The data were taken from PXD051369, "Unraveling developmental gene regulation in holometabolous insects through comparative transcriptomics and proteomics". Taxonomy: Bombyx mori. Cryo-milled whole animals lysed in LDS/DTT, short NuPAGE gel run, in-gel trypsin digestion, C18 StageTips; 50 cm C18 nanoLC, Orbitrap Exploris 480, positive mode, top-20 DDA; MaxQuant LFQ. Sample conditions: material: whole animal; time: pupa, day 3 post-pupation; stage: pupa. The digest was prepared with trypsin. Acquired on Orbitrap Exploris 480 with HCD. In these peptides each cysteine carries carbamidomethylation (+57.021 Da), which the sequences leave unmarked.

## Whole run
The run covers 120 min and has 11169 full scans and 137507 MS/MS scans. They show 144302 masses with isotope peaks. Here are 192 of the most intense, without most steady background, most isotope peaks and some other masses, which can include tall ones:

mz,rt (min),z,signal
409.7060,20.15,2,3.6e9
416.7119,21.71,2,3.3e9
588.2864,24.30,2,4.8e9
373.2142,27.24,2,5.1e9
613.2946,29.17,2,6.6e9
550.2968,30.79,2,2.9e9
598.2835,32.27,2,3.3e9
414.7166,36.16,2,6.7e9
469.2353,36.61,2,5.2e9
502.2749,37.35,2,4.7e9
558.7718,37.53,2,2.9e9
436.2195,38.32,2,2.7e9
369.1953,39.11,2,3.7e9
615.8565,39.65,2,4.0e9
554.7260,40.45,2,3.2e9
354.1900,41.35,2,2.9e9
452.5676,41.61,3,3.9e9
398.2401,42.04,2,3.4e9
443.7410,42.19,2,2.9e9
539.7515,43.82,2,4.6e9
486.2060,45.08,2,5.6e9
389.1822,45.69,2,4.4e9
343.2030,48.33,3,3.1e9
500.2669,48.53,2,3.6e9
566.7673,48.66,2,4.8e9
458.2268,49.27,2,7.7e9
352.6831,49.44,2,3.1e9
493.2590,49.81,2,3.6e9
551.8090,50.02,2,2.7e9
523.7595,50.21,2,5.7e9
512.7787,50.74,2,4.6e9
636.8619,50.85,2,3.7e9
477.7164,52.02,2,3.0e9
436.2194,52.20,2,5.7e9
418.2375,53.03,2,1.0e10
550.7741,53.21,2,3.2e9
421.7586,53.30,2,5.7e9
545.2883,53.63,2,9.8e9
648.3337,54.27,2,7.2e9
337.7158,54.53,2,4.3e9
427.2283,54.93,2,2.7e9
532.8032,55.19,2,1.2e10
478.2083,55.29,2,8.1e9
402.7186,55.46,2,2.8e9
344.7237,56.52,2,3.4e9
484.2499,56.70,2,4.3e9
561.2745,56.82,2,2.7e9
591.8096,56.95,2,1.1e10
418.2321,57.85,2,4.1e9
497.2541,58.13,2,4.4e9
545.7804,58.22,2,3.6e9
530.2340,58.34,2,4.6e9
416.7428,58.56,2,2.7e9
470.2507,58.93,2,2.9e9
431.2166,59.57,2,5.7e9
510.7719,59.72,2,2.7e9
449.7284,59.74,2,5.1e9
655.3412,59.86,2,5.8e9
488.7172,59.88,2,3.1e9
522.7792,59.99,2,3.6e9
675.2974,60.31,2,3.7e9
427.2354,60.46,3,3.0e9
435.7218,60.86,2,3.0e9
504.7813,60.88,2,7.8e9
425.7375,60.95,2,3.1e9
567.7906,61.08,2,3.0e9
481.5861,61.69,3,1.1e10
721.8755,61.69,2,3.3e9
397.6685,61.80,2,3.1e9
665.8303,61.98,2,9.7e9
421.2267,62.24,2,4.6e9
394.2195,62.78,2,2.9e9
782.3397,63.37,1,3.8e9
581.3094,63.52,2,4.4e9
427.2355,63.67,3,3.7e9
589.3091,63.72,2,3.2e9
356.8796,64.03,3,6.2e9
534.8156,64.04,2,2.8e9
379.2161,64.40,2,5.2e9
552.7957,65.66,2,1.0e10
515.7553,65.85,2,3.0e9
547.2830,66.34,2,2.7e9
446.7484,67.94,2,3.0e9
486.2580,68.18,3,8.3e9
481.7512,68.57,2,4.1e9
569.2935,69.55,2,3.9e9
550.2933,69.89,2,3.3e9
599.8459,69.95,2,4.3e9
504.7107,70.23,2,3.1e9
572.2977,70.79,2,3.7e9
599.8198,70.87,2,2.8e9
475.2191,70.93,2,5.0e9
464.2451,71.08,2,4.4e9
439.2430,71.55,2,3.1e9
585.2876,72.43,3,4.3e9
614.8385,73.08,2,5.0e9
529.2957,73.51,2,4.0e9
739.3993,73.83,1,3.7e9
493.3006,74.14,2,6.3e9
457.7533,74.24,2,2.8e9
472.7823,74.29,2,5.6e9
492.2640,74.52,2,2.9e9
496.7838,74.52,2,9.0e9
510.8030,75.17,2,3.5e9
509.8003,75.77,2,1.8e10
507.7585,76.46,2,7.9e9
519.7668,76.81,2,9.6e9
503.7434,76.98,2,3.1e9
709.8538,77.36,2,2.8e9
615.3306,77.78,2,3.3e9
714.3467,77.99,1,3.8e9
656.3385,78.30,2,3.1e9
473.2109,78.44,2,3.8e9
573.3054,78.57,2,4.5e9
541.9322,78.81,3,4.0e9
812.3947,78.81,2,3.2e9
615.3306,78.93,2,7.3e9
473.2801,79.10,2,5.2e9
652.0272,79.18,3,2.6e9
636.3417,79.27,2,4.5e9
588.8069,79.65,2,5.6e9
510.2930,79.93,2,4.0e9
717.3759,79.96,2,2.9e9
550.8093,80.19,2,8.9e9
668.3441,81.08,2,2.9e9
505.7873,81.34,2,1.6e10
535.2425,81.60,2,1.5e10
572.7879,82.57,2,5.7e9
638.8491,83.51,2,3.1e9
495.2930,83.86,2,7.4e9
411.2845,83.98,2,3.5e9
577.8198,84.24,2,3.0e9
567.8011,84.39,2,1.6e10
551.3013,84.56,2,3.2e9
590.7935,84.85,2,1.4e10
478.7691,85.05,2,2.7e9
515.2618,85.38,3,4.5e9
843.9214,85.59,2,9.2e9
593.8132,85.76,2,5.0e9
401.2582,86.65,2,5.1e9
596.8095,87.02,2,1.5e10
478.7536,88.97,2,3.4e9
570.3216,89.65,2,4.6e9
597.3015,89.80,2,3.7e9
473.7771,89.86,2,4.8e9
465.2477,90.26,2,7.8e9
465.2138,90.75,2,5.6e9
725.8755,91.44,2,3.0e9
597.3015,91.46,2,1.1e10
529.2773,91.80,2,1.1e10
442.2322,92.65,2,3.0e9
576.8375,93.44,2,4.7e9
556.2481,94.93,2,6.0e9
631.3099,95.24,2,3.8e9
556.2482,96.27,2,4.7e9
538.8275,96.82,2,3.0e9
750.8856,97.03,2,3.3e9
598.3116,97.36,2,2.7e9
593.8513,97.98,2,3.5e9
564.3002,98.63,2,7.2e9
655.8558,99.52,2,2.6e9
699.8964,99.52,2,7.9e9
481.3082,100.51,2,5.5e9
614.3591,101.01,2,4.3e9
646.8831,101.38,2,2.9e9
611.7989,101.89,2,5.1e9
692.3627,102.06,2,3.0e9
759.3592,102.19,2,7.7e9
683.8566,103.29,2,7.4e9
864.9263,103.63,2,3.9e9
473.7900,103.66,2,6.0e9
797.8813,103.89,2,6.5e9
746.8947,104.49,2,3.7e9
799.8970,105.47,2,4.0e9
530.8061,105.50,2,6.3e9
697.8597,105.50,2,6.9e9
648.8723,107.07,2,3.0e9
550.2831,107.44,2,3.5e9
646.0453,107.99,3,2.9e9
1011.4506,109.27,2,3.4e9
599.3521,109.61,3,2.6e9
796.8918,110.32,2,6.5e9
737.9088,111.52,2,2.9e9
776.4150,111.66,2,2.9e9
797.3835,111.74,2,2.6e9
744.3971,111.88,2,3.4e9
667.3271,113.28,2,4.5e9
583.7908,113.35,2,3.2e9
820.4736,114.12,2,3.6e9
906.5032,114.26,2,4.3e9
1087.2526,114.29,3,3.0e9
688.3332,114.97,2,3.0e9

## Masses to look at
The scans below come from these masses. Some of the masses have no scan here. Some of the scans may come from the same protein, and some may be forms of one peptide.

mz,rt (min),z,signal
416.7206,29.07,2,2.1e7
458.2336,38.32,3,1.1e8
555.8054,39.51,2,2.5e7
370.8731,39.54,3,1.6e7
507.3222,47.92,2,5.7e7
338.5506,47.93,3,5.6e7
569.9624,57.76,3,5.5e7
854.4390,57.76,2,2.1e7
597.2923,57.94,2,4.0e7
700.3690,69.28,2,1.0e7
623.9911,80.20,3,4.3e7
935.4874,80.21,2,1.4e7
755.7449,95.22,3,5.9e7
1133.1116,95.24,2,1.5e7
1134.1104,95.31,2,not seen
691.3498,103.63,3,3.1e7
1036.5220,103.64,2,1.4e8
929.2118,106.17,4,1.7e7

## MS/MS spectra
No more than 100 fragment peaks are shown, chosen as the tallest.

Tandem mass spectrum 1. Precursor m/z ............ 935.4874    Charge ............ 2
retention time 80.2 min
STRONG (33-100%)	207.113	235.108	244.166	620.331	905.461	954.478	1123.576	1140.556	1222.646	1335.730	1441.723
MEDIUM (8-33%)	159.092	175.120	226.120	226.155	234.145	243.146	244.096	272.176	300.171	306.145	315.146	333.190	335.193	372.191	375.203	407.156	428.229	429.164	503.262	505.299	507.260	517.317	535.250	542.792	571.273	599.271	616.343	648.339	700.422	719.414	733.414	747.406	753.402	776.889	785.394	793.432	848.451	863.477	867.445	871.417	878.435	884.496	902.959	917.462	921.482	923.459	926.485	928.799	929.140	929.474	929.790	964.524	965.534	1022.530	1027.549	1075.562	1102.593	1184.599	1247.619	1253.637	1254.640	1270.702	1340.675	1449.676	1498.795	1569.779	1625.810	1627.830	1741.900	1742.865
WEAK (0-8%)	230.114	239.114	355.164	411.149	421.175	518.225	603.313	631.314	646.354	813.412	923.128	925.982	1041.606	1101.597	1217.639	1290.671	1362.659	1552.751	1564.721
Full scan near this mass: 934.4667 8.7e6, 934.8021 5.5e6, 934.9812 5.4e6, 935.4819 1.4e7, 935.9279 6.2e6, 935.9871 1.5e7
Peak labels: 175.120 is y(1); 333.190 is y(3); 517.317 is y(5); 646.354 is y(6); 793.432 is y(7); 921.482 is y(8); 1022.530 is y(9); 1123.576 is y(10); 1222.646 is y(11); 1335.730 is y(12); 1498.795 is y(13); 1627.830 is y(14); 1741.900 is y(15); 243.146 is b(2); 372.191 is b(3); 535.250 is b(4); 648.339 is b(5); 747.406 is b(6); 848.451 is b(7); 503.262 is y(9)-NH3(2+); 603.313 is y(11)-NH3(2+); 226.120 is b(2)-NH3; 355.164 is b(3)-NH3; 518.225 is b(4)-NH3; 631.314 is b(5)-NH3; 507.260 is a(4); 719.414 is a(6); 926.485 is p-H2O(2+); 407.156 is int NEY
ID: KNEYLVTTQFEAISAR (very high)

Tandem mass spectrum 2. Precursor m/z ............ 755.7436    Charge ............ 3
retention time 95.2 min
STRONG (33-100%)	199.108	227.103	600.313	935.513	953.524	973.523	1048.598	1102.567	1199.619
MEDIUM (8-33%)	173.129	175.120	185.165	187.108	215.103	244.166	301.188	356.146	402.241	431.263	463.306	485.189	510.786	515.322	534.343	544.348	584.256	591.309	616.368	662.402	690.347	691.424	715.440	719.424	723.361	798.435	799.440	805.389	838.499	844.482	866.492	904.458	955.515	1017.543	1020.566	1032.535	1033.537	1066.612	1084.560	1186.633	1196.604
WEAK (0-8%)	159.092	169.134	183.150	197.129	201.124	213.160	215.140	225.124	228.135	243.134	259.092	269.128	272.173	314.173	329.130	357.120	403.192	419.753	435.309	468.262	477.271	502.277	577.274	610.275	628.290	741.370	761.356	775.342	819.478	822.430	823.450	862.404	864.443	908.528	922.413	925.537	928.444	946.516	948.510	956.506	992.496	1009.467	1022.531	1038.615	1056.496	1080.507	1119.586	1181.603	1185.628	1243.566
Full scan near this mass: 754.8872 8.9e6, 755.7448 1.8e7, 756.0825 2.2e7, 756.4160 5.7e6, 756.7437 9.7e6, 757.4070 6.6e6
Peak labels: 244.166 is y(2); 301.188 is y(3); 402.241 is y(4); 515.322 is y(5); 616.368 is y(6); 715.440 is y(7); 844.482 is y(8); 973.523 is y(9); 1102.567 is y(10); 1199.619 is y(11); 600.313 is y(11)(2+); 213.160 is b(2); 463.306 is b(4); 534.343 is b(5); 662.402 is b(6); 719.424 is b(7); 866.492 is b(8); 953.524 is b(9); 477.271 is b(9)(2+); 1066.612 is b(10); 955.515 is y(9)-H2O; 956.506 is y(9)-NH3; 1084.560 is y(10)-H2O; 1181.603 is y(11)-H2O; 591.309 is y(11)-H2O(2+); 935.513 is b(9)-H2O; 468.262 is b(9)-H2O(2+); 1048.598 is b(10)-H2O; 185.165 is a(2); 435.309 is a(4); 691.424 is a(7); 838.499 is a(8); 1038.615 is a(10); 173.129 is int SI-CO; 197.129 is int TL-H2O; 199.108 is int PE-CO; 201.124 is int SI; 215.140 is int TL; 227.103 is int PE; 259.092 is int EE; 356.146 is int PEE; 485.189 is int PEEE; 584.256 is int PEEEV
ID: IVLHAQGFSIPEEEVTLTGPK (very high)

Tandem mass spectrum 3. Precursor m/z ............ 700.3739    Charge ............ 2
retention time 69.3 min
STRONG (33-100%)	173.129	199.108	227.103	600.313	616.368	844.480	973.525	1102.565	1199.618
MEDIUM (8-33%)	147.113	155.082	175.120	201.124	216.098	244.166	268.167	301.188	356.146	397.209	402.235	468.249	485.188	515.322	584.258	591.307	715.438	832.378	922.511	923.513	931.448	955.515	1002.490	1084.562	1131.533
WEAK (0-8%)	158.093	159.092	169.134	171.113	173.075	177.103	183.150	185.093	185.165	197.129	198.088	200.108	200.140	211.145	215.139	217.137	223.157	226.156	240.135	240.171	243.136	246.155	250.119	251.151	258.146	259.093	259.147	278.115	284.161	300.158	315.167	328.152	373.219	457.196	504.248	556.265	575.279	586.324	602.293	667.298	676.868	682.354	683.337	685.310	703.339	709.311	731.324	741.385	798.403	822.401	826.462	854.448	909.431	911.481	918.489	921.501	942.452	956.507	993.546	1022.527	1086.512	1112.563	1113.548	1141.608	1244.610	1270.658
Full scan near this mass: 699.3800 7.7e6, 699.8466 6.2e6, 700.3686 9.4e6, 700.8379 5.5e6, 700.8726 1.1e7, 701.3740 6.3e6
Relative to scan 2, this peptide measures about 865.48 Da lighter. Shared peaks include scan 2's y(5), y(6), y(7), y(8), y(9), y(10), y(11) and y(11)(2+).
Peak labels: 147.113 is y(1); 244.166 is y(2); 301.188 is y(3); 402.235 is y(4); 515.322 is y(5); 616.368 is y(6); 715.438 is y(7); 844.480 is y(8); 973.525 is y(9); 1102.565 is y(10); 1199.618 is y(11); 600.313 is y(11)(2+); 201.124 is b(2); 556.265 is b(5); 685.310 is b(6); 226.156 is y(2)-H2O; 284.161 is y(3)-NH3; 826.462 is y(8)-H2O; 955.515 is y(9)-H2O; 956.507 is y(9)-NH3; 1084.562 is y(10)-H2O; 591.307 is y(11)-H2O(2+); 667.298 is b(6)-H2O; 173.129 is a(2); 155.082 is int GP; 183.150 is int IP-CO; 197.129 is int TL-H2O; 199.108 is int PE-CO; 211.145 is int IP; 215.139 is int TL; 227.103 is int PE; 259.093 is int EE; 356.146 is int PEE; 485.188 is int PEEE; 584.258 is int PEEEV
ID: SIPEEEVTLTGPK (very high)

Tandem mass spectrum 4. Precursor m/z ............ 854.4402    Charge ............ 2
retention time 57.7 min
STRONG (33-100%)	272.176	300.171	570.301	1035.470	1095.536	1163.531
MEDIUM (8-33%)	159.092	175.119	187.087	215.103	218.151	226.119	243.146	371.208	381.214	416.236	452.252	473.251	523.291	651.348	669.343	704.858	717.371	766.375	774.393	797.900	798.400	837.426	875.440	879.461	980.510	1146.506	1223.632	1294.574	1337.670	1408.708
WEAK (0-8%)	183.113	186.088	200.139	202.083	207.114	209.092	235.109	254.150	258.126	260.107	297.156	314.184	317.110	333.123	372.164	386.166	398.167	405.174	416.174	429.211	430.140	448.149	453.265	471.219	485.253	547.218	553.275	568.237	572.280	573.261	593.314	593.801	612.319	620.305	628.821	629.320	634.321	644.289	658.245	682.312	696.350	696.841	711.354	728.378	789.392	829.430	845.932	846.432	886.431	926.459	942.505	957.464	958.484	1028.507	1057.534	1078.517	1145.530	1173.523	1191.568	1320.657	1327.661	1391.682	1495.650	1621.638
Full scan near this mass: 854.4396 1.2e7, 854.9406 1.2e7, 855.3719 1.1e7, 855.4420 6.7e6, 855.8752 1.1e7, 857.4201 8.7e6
Peak labels: 218.151 is y(2); 381.214 is y(3); 452.252 is y(4); 523.291 is y(5); 651.348 is y(6); 766.375 is y(7); 879.461 is y(8); 980.510 is y(9); 1095.536 is y(10); 1223.632 is y(11); 612.319 is y(11)(2+); 1337.670 is y(12); 669.343 is y(12)(2+); 1408.708 is y(13); 704.858 is y(13)(2+); 797.900 is y(14)(2+); 300.171 is b(2); 371.208 is b(3); 485.253 is b(4); 728.378 is b(6); 829.430 is b(7); 942.505 is b(8); 1057.534 is b(9); 628.821 is b(11)(2+); 1327.661 is b(12); 200.139 is y(2)-H2O; 634.321 is y(6)-NH3; 1078.517 is y(10)-NH3; 1320.657 is y(12)-NH3; 1391.682 is y(13)-NH3; 696.350 is y(13)-NH3(2+); 789.392 is y(14)-NH3(2+); 711.354 is b(6)-NH3; 620.305 is b(11)-NH3(2+); 272.176 is a(2); 845.932 is p-NH3(2+); 186.088 is int AN; 207.114 is int AY-CO; 235.109 is int AY; 243.146 is int NK; 258.126 is int WA; 314.184 is int ANK; 386.166 is int DQAA; 429.211 is int ANKD; 159.092 is imm. W; 629.320 is b(11)(2+) isotope; 798.400 is y(14)(2+) isotope; 846.432 is p-NH3(2+) isotope
ID: IWANKDTIDQAAYAK (very high)
Apparently also in the isolation window: VDSNMQCTGFPGPGSR/2 at m/z 855.37, with 175.119 is y(1); 215.103 is b(2); 473.251 is y(5); 547.218 is b(5); 570.301 is y(6); 717.371 is y(7); 774.393 is y(8); 875.440 is y(9); 1035.470 is y(10); 1163.531 is y(11); 1294.574 is y(12); 1495.650 is y(14)

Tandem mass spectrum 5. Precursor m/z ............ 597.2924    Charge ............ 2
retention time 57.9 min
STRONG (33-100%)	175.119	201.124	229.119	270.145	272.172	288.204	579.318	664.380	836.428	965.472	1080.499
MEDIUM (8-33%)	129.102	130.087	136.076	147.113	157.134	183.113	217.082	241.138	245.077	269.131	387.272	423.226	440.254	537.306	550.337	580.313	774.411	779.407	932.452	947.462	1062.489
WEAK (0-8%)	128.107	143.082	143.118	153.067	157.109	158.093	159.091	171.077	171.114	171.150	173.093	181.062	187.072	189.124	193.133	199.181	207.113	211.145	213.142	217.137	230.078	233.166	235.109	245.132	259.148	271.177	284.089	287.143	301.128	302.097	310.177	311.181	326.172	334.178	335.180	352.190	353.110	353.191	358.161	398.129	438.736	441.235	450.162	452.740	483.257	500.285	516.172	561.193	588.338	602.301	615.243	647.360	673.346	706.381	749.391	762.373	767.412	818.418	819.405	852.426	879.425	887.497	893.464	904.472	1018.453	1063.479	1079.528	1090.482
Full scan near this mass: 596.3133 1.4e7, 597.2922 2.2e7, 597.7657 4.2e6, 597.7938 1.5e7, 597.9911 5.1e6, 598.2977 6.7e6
Peak labels: 175.119 is y(1); 288.204 is y(2); 387.272 is y(3); 550.337 is y(4); 664.380 is y(5); 779.407 is y(6); 836.428 is y(7); 965.472 is y(8); 1080.499 is y(9); 229.119 is b(2); 358.161 is b(3); 157.109 is y(1)-H2O; 158.093 is y(1)-NH3; 271.177 is y(2)-NH3; 762.373 is y(6)-NH3; 818.418 is y(7)-H2O; 819.405 is y(7)-NH3; 947.462 is y(8)-H2O; 1062.489 is y(9)-H2O; 1063.479 is y(9)-NH3; 201.124 is a(2); 187.072 is int EG; 217.082 is int DE-CO; 230.078 is int DN; 245.077 is int DE; 284.089 is int DEG-H2O; 302.097 is int DEG; 450.162 is int GDNY; 136.076 is imm. Y
ID: LDEGDNYVLR (very high)

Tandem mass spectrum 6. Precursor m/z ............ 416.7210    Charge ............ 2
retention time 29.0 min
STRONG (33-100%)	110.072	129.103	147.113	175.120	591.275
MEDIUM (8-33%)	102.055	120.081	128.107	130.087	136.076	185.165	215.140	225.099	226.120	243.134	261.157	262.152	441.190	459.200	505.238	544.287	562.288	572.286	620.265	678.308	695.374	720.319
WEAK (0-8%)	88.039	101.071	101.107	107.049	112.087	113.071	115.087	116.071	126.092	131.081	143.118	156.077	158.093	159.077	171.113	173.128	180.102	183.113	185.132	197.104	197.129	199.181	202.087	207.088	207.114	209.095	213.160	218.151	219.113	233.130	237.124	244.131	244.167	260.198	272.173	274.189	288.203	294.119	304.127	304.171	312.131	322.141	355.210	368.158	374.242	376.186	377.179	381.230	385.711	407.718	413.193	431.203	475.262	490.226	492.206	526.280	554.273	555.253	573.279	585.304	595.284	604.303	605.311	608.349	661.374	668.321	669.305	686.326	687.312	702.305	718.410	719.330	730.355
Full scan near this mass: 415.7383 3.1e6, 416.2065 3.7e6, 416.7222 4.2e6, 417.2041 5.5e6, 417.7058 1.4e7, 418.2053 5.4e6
Peak labels: 147.113 is y(1); 261.157 is y(2); 374.242 is y(3); 608.349 is y(5); 695.374 is y(6); 225.099 is b(2); 312.131 is b(3); 459.200 is b(4); 572.286 is b(5); 686.326 is b(6); 129.103 is y(1)-H2O; 130.087 is y(1)-NH3; 244.131 is y(2)-NH3; 207.088 is b(2)-H2O; 294.119 is b(3)-H2O; 441.190 is b(4)-H2O; 554.273 is b(5)-H2O; 668.321 is b(6)-H2O; 669.305 is b(6)-NH3; 197.104 is a(2); 431.203 is a(4); 544.287 is a(5); 407.718 is p-H2O(2+); 322.141 is int SSF; 101.107 is imm. K; 110.072 is imm. H; 120.081 is imm. F
ID: HSSFLNK (very high)

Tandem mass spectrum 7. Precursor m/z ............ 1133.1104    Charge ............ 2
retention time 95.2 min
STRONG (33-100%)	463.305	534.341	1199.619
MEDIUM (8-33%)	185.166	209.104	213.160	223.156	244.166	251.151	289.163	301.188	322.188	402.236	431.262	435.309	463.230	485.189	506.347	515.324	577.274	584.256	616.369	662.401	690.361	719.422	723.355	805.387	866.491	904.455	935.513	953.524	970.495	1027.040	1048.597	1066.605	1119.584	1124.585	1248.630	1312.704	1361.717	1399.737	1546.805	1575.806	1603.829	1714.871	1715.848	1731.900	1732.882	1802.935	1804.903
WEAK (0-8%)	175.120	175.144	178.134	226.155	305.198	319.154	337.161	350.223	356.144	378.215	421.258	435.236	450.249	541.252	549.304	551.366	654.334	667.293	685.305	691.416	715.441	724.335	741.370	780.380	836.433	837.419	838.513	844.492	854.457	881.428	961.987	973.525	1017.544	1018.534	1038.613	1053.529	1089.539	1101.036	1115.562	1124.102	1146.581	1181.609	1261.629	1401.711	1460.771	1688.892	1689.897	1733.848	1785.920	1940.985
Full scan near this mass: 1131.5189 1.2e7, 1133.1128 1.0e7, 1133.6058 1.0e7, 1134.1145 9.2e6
The same neutral mass as scan 2, in a different charge state and at about the same time. Recurring here: scan 2's y(2), y(3), y(4), y(5), y(6), y(7), y(9) and y(11).
Peak labels: 244.166 is y(2); 301.188 is y(3); 402.236 is y(4); 515.324 is y(5); 616.369 is y(6); 715.441 is y(7); 973.525 is y(9); 1199.619 is y(11); 1312.704 is y(12); 1399.737 is y(13); 1546.805 is y(14); 1603.829 is y(15); 1731.900 is y(16); 1802.935 is y(17); 970.495 is y(18)(2+); 1027.040 is y(19)(2+); 213.160 is b(2); 463.305 is b(4); 534.341 is b(5); 662.401 is b(6); 719.422 is b(7); 866.491 is b(8); 953.524 is b(9); 1066.605 is b(10); 226.155 is y(2)-H2O; 1181.609 is y(11)-H2O; 1714.871 is y(16)-NH3; 961.987 is y(18)-NH3(2+); 935.513 is b(9)-H2O; 1048.597 is b(10)-H2O; 1732.882 is b(16)-H2O; 185.166 is a(2); 435.309 is a(4); 506.347 is a(5); 1038.613 is a(10); 1124.102 is p-H2O(2+); 209.104 is int HA; 223.156 is int LH-CO; 251.151 is int LH; 322.188 is int LHA; 337.161 is int HAQ; 350.223 is int VLH; 356.144 is int PEE; 421.258 is int VLHA; 450.249 is int LHAQ; 485.189 is int PEEE; 584.256 is int PEEEV; 685.305 is int PEEEVT
ID: IVLHAQGFSIPEEEVTLTGPK (very high)

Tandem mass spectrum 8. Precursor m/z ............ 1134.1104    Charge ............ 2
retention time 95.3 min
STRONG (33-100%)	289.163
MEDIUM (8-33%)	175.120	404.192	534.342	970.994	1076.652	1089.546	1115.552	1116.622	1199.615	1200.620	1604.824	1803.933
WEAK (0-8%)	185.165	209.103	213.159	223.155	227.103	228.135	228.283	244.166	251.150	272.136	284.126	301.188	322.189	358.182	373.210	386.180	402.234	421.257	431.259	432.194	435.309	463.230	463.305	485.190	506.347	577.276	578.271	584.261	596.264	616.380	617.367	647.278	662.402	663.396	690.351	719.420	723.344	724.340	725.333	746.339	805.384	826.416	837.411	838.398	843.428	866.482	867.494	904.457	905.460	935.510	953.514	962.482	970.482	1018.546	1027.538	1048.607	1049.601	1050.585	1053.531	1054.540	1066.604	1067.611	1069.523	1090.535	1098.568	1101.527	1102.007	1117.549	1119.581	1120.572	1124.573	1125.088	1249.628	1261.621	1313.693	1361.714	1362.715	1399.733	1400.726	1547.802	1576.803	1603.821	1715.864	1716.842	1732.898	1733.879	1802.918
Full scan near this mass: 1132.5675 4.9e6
Peak labels: 244.166 is y(2); 301.188 is y(3); 402.234 is y(4); 1199.615 is y(11); 1399.733 is y(13); 1603.821 is y(15); 1802.918 is y(17); 970.482 is y(18)(2+); 213.159 is b(2); 463.305 is b(4); 534.342 is b(5); 662.402 is b(6); 719.420 is b(7); 866.482 is b(8); 953.514 is b(9); 1066.604 is b(10); 935.510 is b(9)-H2O; 1048.607 is b(10)-H2O; 1732.898 is b(16)-H2O; 1733.879 is b(16)-NH3; 185.165 is a(2); 435.309 is a(4); 506.347 is a(5); 1049.601 is b(10)-H2O isotope; 1067.611 is b(10) isotope; 1200.620 is y(11) isotope; 1400.726 is y(13) isotope; 1604.824 is y(15) isotope; 1803.933 is y(17) isotope
ID: IVLHAQGFSIPEEEVTLTGPK with an M+2 precursor (very high)

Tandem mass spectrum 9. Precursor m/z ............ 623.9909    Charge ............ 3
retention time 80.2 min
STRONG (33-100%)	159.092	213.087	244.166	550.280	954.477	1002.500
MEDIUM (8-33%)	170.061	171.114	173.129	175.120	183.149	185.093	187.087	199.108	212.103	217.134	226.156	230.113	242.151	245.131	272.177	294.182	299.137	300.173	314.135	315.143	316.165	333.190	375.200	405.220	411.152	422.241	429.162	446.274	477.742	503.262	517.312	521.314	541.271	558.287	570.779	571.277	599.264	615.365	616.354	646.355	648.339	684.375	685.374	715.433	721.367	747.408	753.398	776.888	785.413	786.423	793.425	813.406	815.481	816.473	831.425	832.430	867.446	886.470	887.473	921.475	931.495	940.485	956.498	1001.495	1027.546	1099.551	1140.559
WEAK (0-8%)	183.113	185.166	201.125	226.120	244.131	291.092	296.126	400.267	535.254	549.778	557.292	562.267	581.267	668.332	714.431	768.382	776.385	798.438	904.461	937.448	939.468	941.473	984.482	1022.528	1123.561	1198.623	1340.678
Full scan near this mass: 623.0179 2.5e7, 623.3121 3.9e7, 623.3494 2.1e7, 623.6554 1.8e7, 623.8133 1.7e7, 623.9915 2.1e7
Same neutral mass as scan 1, in a different charge state and at about the same time. The peaks in common include that scan's b(6), y(1), y(3), y(5), y(6), y(7), y(8) and y(9).
Peak labels: 175.120 is y(1); 333.190 is y(3); 446.274 is y(4); 517.312 is y(5); 646.355 is y(6); 793.425 is y(7); 921.475 is y(8); 1022.528 is y(9); 535.254 is b(4); 648.339 is b(5); 747.408 is b(6); 316.165 is y(3)-NH3; 904.461 is y(8)-NH3; 226.120 is b(2)-NH3; 831.425 is b(7)-NH3; 931.495 is b(8)-H2O; 668.332 is b(11)-H2O(2+)
ID: KNEYLVTTQFEAISAR (high)
Apparently also in the isolation window: FPDTTYVQFK/2 at m/z 623.31, with 245.131 is b(2); 294.182 is y(2); 422.241 is y(3); 521.314 is y(4); 684.375 is y(5); 886.470 is y(7); 1001.495 is y(8)

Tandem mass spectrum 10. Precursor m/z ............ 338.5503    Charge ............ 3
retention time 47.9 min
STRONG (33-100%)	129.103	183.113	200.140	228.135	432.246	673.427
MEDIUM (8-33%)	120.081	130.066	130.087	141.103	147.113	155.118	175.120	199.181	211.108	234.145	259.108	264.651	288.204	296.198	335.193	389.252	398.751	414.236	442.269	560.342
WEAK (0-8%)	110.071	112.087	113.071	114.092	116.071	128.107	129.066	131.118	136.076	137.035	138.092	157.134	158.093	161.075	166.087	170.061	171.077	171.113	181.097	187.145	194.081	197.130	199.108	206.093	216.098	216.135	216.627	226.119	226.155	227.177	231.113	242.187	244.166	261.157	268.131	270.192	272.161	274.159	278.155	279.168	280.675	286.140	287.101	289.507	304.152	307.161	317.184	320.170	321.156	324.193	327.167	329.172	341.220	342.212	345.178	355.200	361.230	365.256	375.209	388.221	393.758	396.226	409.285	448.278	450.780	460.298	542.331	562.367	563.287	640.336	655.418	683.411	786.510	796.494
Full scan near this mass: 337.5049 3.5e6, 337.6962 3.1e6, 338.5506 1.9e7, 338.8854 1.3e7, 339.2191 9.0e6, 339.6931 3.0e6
Peak labels: 147.113 is y(1); 234.145 is y(2); 335.193 is y(3); 432.246 is y(4); 216.627 is y(4)(2+); 560.342 is y(5); 280.675 is y(5)(2+); 673.427 is y(6); 786.510 is y(7); 393.758 is y(7)(2+); 450.780 is y(8)(2+); 228.135 is b(2); 341.220 is b(3); 129.103 is y(1)-H2O; 130.087 is y(1)-NH3; 216.135 is y(2)-H2O; 317.184 is y(3)-H2O; 414.236 is y(4)-H2O; 542.331 is y(5)-H2O; 272.161 is y(5)-NH3(2+); 655.418 is y(6)-H2O; 442.269 is y(8)-NH3(2+); 211.108 is b(2)-NH3; 324.193 is b(3)-NH3; 200.140 is a(2); 171.113 is int PT-CO; 181.097 is int PT-H2O; 199.108 is int PT; 199.181 is int IL-CO; 226.155 is int KP; 227.177 is int IL; 242.187 is int LK; 268.131 is int PTS-H2O; 286.140 is int PTS
ID: LNILKPTSK (very high)

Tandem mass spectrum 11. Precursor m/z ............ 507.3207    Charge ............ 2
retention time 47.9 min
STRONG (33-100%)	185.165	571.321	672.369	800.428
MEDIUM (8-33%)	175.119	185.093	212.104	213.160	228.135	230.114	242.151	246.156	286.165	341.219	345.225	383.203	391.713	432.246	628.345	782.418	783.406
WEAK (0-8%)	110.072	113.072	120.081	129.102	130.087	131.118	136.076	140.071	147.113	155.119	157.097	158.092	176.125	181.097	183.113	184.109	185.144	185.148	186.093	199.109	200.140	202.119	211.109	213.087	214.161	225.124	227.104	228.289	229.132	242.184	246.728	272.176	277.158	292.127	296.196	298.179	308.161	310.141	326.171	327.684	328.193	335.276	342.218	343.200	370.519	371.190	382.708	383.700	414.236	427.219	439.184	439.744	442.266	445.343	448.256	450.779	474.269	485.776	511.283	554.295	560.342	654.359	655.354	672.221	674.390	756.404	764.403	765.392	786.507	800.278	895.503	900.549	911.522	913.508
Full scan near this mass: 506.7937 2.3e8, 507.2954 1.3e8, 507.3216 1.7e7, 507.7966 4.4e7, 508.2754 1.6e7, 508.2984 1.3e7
Same neutral mass as scan 10, at another charge and at about the same time. Shared peaks include scan 10's b(2), b(3), y(1), y(4), y(5), y(7) and y(8)(2+).
Peak labels: 147.113 is y(1); 432.246 is y(4); 560.342 is y(5); 786.507 is y(7); 900.549 is y(8); 450.779 is y(8)(2+); 228.135 is b(2); 341.219 is b(3); 129.102 is y(1)-H2O; 130.087 is y(1)-NH3; 414.236 is y(4)-H2O; 442.266 is y(8)-NH3(2+); 211.109 is b(2)-NH3; 200.140 is a(2)
ID: LNILKPTSK (high)

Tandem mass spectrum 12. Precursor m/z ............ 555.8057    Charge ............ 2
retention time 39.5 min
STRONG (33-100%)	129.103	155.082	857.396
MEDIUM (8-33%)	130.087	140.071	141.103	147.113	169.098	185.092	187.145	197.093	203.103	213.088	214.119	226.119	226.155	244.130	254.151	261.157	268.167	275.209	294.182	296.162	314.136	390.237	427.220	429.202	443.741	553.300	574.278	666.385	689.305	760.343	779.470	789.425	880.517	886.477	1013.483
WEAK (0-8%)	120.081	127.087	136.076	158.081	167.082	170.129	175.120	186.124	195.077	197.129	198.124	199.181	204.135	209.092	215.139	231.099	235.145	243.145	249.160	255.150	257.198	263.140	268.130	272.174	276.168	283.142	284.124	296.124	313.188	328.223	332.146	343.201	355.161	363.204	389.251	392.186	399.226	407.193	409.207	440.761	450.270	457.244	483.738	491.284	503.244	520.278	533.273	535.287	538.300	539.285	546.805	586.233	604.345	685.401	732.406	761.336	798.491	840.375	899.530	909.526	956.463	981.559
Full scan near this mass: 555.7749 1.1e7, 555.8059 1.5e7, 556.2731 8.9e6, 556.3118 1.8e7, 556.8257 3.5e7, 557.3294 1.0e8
Peak labels: 147.113 is y(1); 275.209 is y(2); 390.237 is y(3); 553.300 is y(4); 666.385 is y(5); 779.470 is y(6); 880.517 is y(7); 440.761 is y(7)(2+); 981.559 is y(8); 491.284 is y(8)(2+); 231.099 is b(2); 332.146 is b(3); 129.103 is y(1)-H2O; 130.087 is y(1)-NH3; 257.198 is y(2)-H2O; 535.287 is y(4)-H2O; 213.088 is b(2)-H2O; 314.136 is b(3)-H2O; 427.220 is b(4)-H2O; 203.103 is a(2); 546.805 is p-H2O(2+); 328.223 is int TLL; 392.186 is int LYD; 407.193 is int YDK; 520.278 is int LYDK; 136.076 is imm. Y
ID: ETTLLYDKK (very high)

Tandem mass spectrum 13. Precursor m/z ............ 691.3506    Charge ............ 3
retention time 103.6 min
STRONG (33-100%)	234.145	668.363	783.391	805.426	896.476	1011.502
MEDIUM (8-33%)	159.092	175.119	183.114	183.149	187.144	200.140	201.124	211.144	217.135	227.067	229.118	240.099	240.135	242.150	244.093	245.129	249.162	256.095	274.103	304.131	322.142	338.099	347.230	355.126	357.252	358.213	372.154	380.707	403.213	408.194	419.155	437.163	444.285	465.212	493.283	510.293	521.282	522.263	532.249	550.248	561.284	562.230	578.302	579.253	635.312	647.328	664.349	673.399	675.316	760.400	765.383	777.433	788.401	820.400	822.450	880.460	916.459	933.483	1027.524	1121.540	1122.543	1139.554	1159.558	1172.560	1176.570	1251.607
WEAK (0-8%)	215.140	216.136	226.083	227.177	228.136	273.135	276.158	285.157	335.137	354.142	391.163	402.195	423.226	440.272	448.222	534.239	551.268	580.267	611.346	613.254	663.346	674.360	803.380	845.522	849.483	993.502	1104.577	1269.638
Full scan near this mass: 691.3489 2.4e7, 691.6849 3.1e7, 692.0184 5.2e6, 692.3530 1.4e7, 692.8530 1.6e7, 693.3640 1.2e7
Peak labels: 234.145 is y(2); 347.230 is y(3); 510.293 is y(4); 611.346 is y(5); 668.363 is y(6); 783.391 is y(7); 896.476 is y(8); 1011.502 is y(9); 1139.554 is y(10); 211.144 is b(2); 358.213 is b(3); 521.282 is b(4); 578.302 is b(5); 805.426 is b(7); 933.483 is b(8); 1176.570 is b(10); 216.136 is y(2)-H2O; 765.383 is y(7)-H2O; 1121.540 is y(10)-H2O; 1122.543 is y(10)-NH3; 561.284 is y(10)-H2O(2+); 675.316 is b(6)-NH3; 788.401 is b(7)-NH3; 916.459 is b(8)-NH3; 183.149 is a(2); 493.283 is a(4); 777.433 is a(7); 183.114 is int IS-H2O; 200.140 is int NL-CO; 201.124 is int IS; 217.135 is int PF-CO; 228.136 is int NL; 229.118 is int DL; 242.150 is int LQ; 244.093 is int QD; 245.129 is int PF; 256.095 is int DGT-H2O; 274.103 is int DGT; 285.157 is int GNL; 304.131 is int GTY-H2O; 322.142 is int GTY; 335.137 is int YGN; 372.154 is int QQD; 408.194 is int PFY; 448.222 is int YGNL; 465.212 is int PFYG; 579.253 is int PFYGN
ID: IPFYGNLQQDLDGTYISK (very high)

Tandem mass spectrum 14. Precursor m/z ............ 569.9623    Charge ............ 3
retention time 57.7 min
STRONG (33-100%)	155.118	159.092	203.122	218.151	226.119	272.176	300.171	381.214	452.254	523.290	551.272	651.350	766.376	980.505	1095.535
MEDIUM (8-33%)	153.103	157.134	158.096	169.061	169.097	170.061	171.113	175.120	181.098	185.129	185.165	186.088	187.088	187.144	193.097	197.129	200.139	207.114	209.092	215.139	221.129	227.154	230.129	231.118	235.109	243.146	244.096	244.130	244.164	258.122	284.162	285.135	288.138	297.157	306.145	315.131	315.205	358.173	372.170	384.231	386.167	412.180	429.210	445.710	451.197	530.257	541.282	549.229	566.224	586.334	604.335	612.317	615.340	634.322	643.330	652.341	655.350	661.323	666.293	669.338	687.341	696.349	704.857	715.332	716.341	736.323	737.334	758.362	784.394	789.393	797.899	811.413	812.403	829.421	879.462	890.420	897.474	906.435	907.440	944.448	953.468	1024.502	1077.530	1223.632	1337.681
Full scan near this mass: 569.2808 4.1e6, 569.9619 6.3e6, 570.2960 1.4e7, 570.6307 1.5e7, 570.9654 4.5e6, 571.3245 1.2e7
Same neutral mass as scan 4, at another charge and at about the same time. The peaks in common include scan 4's y(9), y(10), y(11), y(11)(2+), y(12), y(12)(2+), y(13)(2+) and y(14)(2+).
Peak labels: 218.151 is y(2); 381.214 is y(3); 452.254 is y(4); 523.290 is y(5); 651.350 is y(6); 766.376 is y(7); 879.462 is y(8); 980.505 is y(9); 1095.535 is y(10); 1223.632 is y(11); 612.317 is y(11)(2+); 1337.681 is y(12); 669.338 is y(12)(2+); 704.857 is y(13)(2+); 797.899 is y(14)(2+); 300.171 is b(2); 829.421 is b(7); 200.139 is y(2)-H2O; 634.322 is y(6)-NH3; 1077.530 is y(10)-H2O; 696.349 is y(13)-NH3(2+); 789.393 is y(14)-NH3(2+); 811.413 is b(7)-H2O; 812.403 is b(7)-NH3; 272.176 is a(2); 186.088 is int AN; 187.144 is int TI-CO; 197.129 is int TI-H2O; 207.114 is int AY-CO; 215.139 is int TI; 230.129 is int WA-CO; 235.109 is int AY; 243.146 is int NK; 244.130 is int KD; 258.122 is int WA; 306.145 is int AAY; 315.131 is int DQA; 358.173 is int NKD; 372.170 is int WAN; 386.167 is int DQAA; 429.210 is int ANKD; 159.092 is imm. W
ID: IWANKDTIDQAAYAK (very high)

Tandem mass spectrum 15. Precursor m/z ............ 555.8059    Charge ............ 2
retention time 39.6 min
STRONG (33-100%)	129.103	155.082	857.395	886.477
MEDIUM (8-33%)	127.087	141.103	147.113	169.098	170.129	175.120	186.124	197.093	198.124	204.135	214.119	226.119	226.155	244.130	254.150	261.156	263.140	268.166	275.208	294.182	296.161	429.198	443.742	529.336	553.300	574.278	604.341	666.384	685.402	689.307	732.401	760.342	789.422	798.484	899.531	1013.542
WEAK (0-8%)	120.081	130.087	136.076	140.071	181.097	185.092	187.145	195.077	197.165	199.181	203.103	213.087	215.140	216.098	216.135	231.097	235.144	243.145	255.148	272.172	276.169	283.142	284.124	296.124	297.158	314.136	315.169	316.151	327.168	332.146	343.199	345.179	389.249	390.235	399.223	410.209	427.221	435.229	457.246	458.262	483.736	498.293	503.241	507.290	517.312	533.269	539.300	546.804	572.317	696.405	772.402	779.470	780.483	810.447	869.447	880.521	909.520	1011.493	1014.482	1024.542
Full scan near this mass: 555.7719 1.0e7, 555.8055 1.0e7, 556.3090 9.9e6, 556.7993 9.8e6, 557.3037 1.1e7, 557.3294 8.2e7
Same precursor as scan 12 and at about the same time. The peaks in common include that scan's b(3), y(1), y(2), y(3), y(4), y(5), y(6) and y(7).
Peak labels: 147.113 is y(1); 275.208 is y(2); 390.235 is y(3); 553.300 is y(4); 666.384 is y(5); 779.470 is y(6); 880.521 is y(7); 231.097 is b(2); 332.146 is b(3); 129.103 is y(1)-H2O; 130.087 is y(1)-NH3; 213.087 is b(2)-H2O; 314.136 is b(3)-H2O; 427.221 is b(4)-H2O; 203.103 is a(2); 546.804 is p-H2O(2+); 136.076 is imm. Y
ID: ETTLLYDKK (high)

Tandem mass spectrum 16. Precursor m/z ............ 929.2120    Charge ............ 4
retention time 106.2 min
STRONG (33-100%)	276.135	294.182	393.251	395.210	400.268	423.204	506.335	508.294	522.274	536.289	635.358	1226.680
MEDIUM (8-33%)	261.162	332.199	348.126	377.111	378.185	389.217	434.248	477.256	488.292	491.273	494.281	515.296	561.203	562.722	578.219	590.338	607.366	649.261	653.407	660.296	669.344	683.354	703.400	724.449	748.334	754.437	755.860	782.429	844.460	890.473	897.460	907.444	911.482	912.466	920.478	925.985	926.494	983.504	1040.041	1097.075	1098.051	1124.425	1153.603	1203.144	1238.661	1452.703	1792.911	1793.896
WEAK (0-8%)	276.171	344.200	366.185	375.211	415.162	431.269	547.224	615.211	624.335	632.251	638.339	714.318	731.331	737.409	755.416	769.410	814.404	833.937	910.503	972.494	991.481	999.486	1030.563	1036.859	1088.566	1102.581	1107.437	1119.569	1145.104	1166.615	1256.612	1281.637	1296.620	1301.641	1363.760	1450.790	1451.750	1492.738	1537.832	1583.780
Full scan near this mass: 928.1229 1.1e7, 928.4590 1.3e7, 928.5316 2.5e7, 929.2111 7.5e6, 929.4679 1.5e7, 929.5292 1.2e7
Peak labels: 400.268 is y(3); 515.296 is y(4); 844.460 is y(7); 1030.563 is y(9); 1226.680 is y(11); 1363.760 is y(12); 1450.790 is y(13); 1537.832 is y(14); 769.410 is y(14)(2+); 833.937 is y(15)(2+); 890.473 is y(16)(2+); 925.985 is y(17)(2+); 983.504 is y(18)(2+); 1040.041 is y(19)(2+); 1097.075 is y(20)(2+); 1153.603 is y(21)(2+); 1203.144 is y(22)(2+); 1238.661 is y(23)(2+); 415.162 is b(4); 578.219 is b(5); 649.261 is b(6); 748.334 is b(7); 1124.425 is b(10); 926.494 is y(8)-NH3; 1088.566 is y(20)-NH3(2+); 1145.104 is y(21)-NH3(2+); 561.203 is b(5)-NH3
ID: ADNNYAVDNM(+15.99)LAVLNLDALESSHPVSVTIDDPKR with an M+1 precursor (very high)

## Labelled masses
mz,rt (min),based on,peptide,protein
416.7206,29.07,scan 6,HSSFLNK,Aminopeptidase (I3VR83)
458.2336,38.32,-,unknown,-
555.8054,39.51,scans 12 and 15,ETTLLYDKK,Aminopeptidase (I3VR83)
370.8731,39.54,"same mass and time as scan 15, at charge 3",ETTLLYDKK,Aminopeptidase (I3VR83)
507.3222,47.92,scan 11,LNILKPTSK,Aminopeptidase (I3VR83)
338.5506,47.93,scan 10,LNILKPTSK,Aminopeptidase (I3VR83)
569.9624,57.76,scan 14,IWANKDTIDQAAYAK,Aminopeptidase (I3VR83)
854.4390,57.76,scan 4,IWANKDTIDQAAYAK,Aminopeptidase (I3VR83)
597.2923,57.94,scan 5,LDEGDNYVLR,Aminopeptidase (I3VR83)
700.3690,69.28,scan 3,SIPEEEVTLTGPK,Aminopeptidase (I3VR83)
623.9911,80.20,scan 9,KNEYLVTTQFEAISAR,Aminopeptidase (I3VR83)
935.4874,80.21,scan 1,KNEYLVTTQFEAISAR,Aminopeptidase (I3VR83)
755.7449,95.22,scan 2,IVLHAQGFSIPEEEVTLTGPK,Aminopeptidase (I3VR83)
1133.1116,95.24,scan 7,IVLHAQGFSIPEEEVTLTGPK,Aminopeptidase (I3VR83)
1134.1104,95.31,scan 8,IVLHAQGFSIPEEEVTLTGPK with an M+2 precursor,Aminopeptidase (I3VR83)
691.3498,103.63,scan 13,IPFYGNLQQDLDGTYISK,Aminopeptidase (I3VR83)
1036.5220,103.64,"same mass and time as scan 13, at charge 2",IPFYGNLQQDLDGTYISK,Aminopeptidase (I3VR83)
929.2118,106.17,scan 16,ADNNYAVDNM(+15.99)LAVLNLDALESSHPVSVTIDDPKR with an M+1 precursor,Aminopeptidase (I3VR83)

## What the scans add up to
- Scans 1, 2, 3, 4, 5, 6, 7, 8, 9, 10, 11, 12, 13, 14, 15 and 16: 10 peptides of Aminopeptidase (101745887, I3VR83). These scans cover residues 55-84, 108-135, 143-158, 259-273, 319-334 and 386-419 of its 936 residues.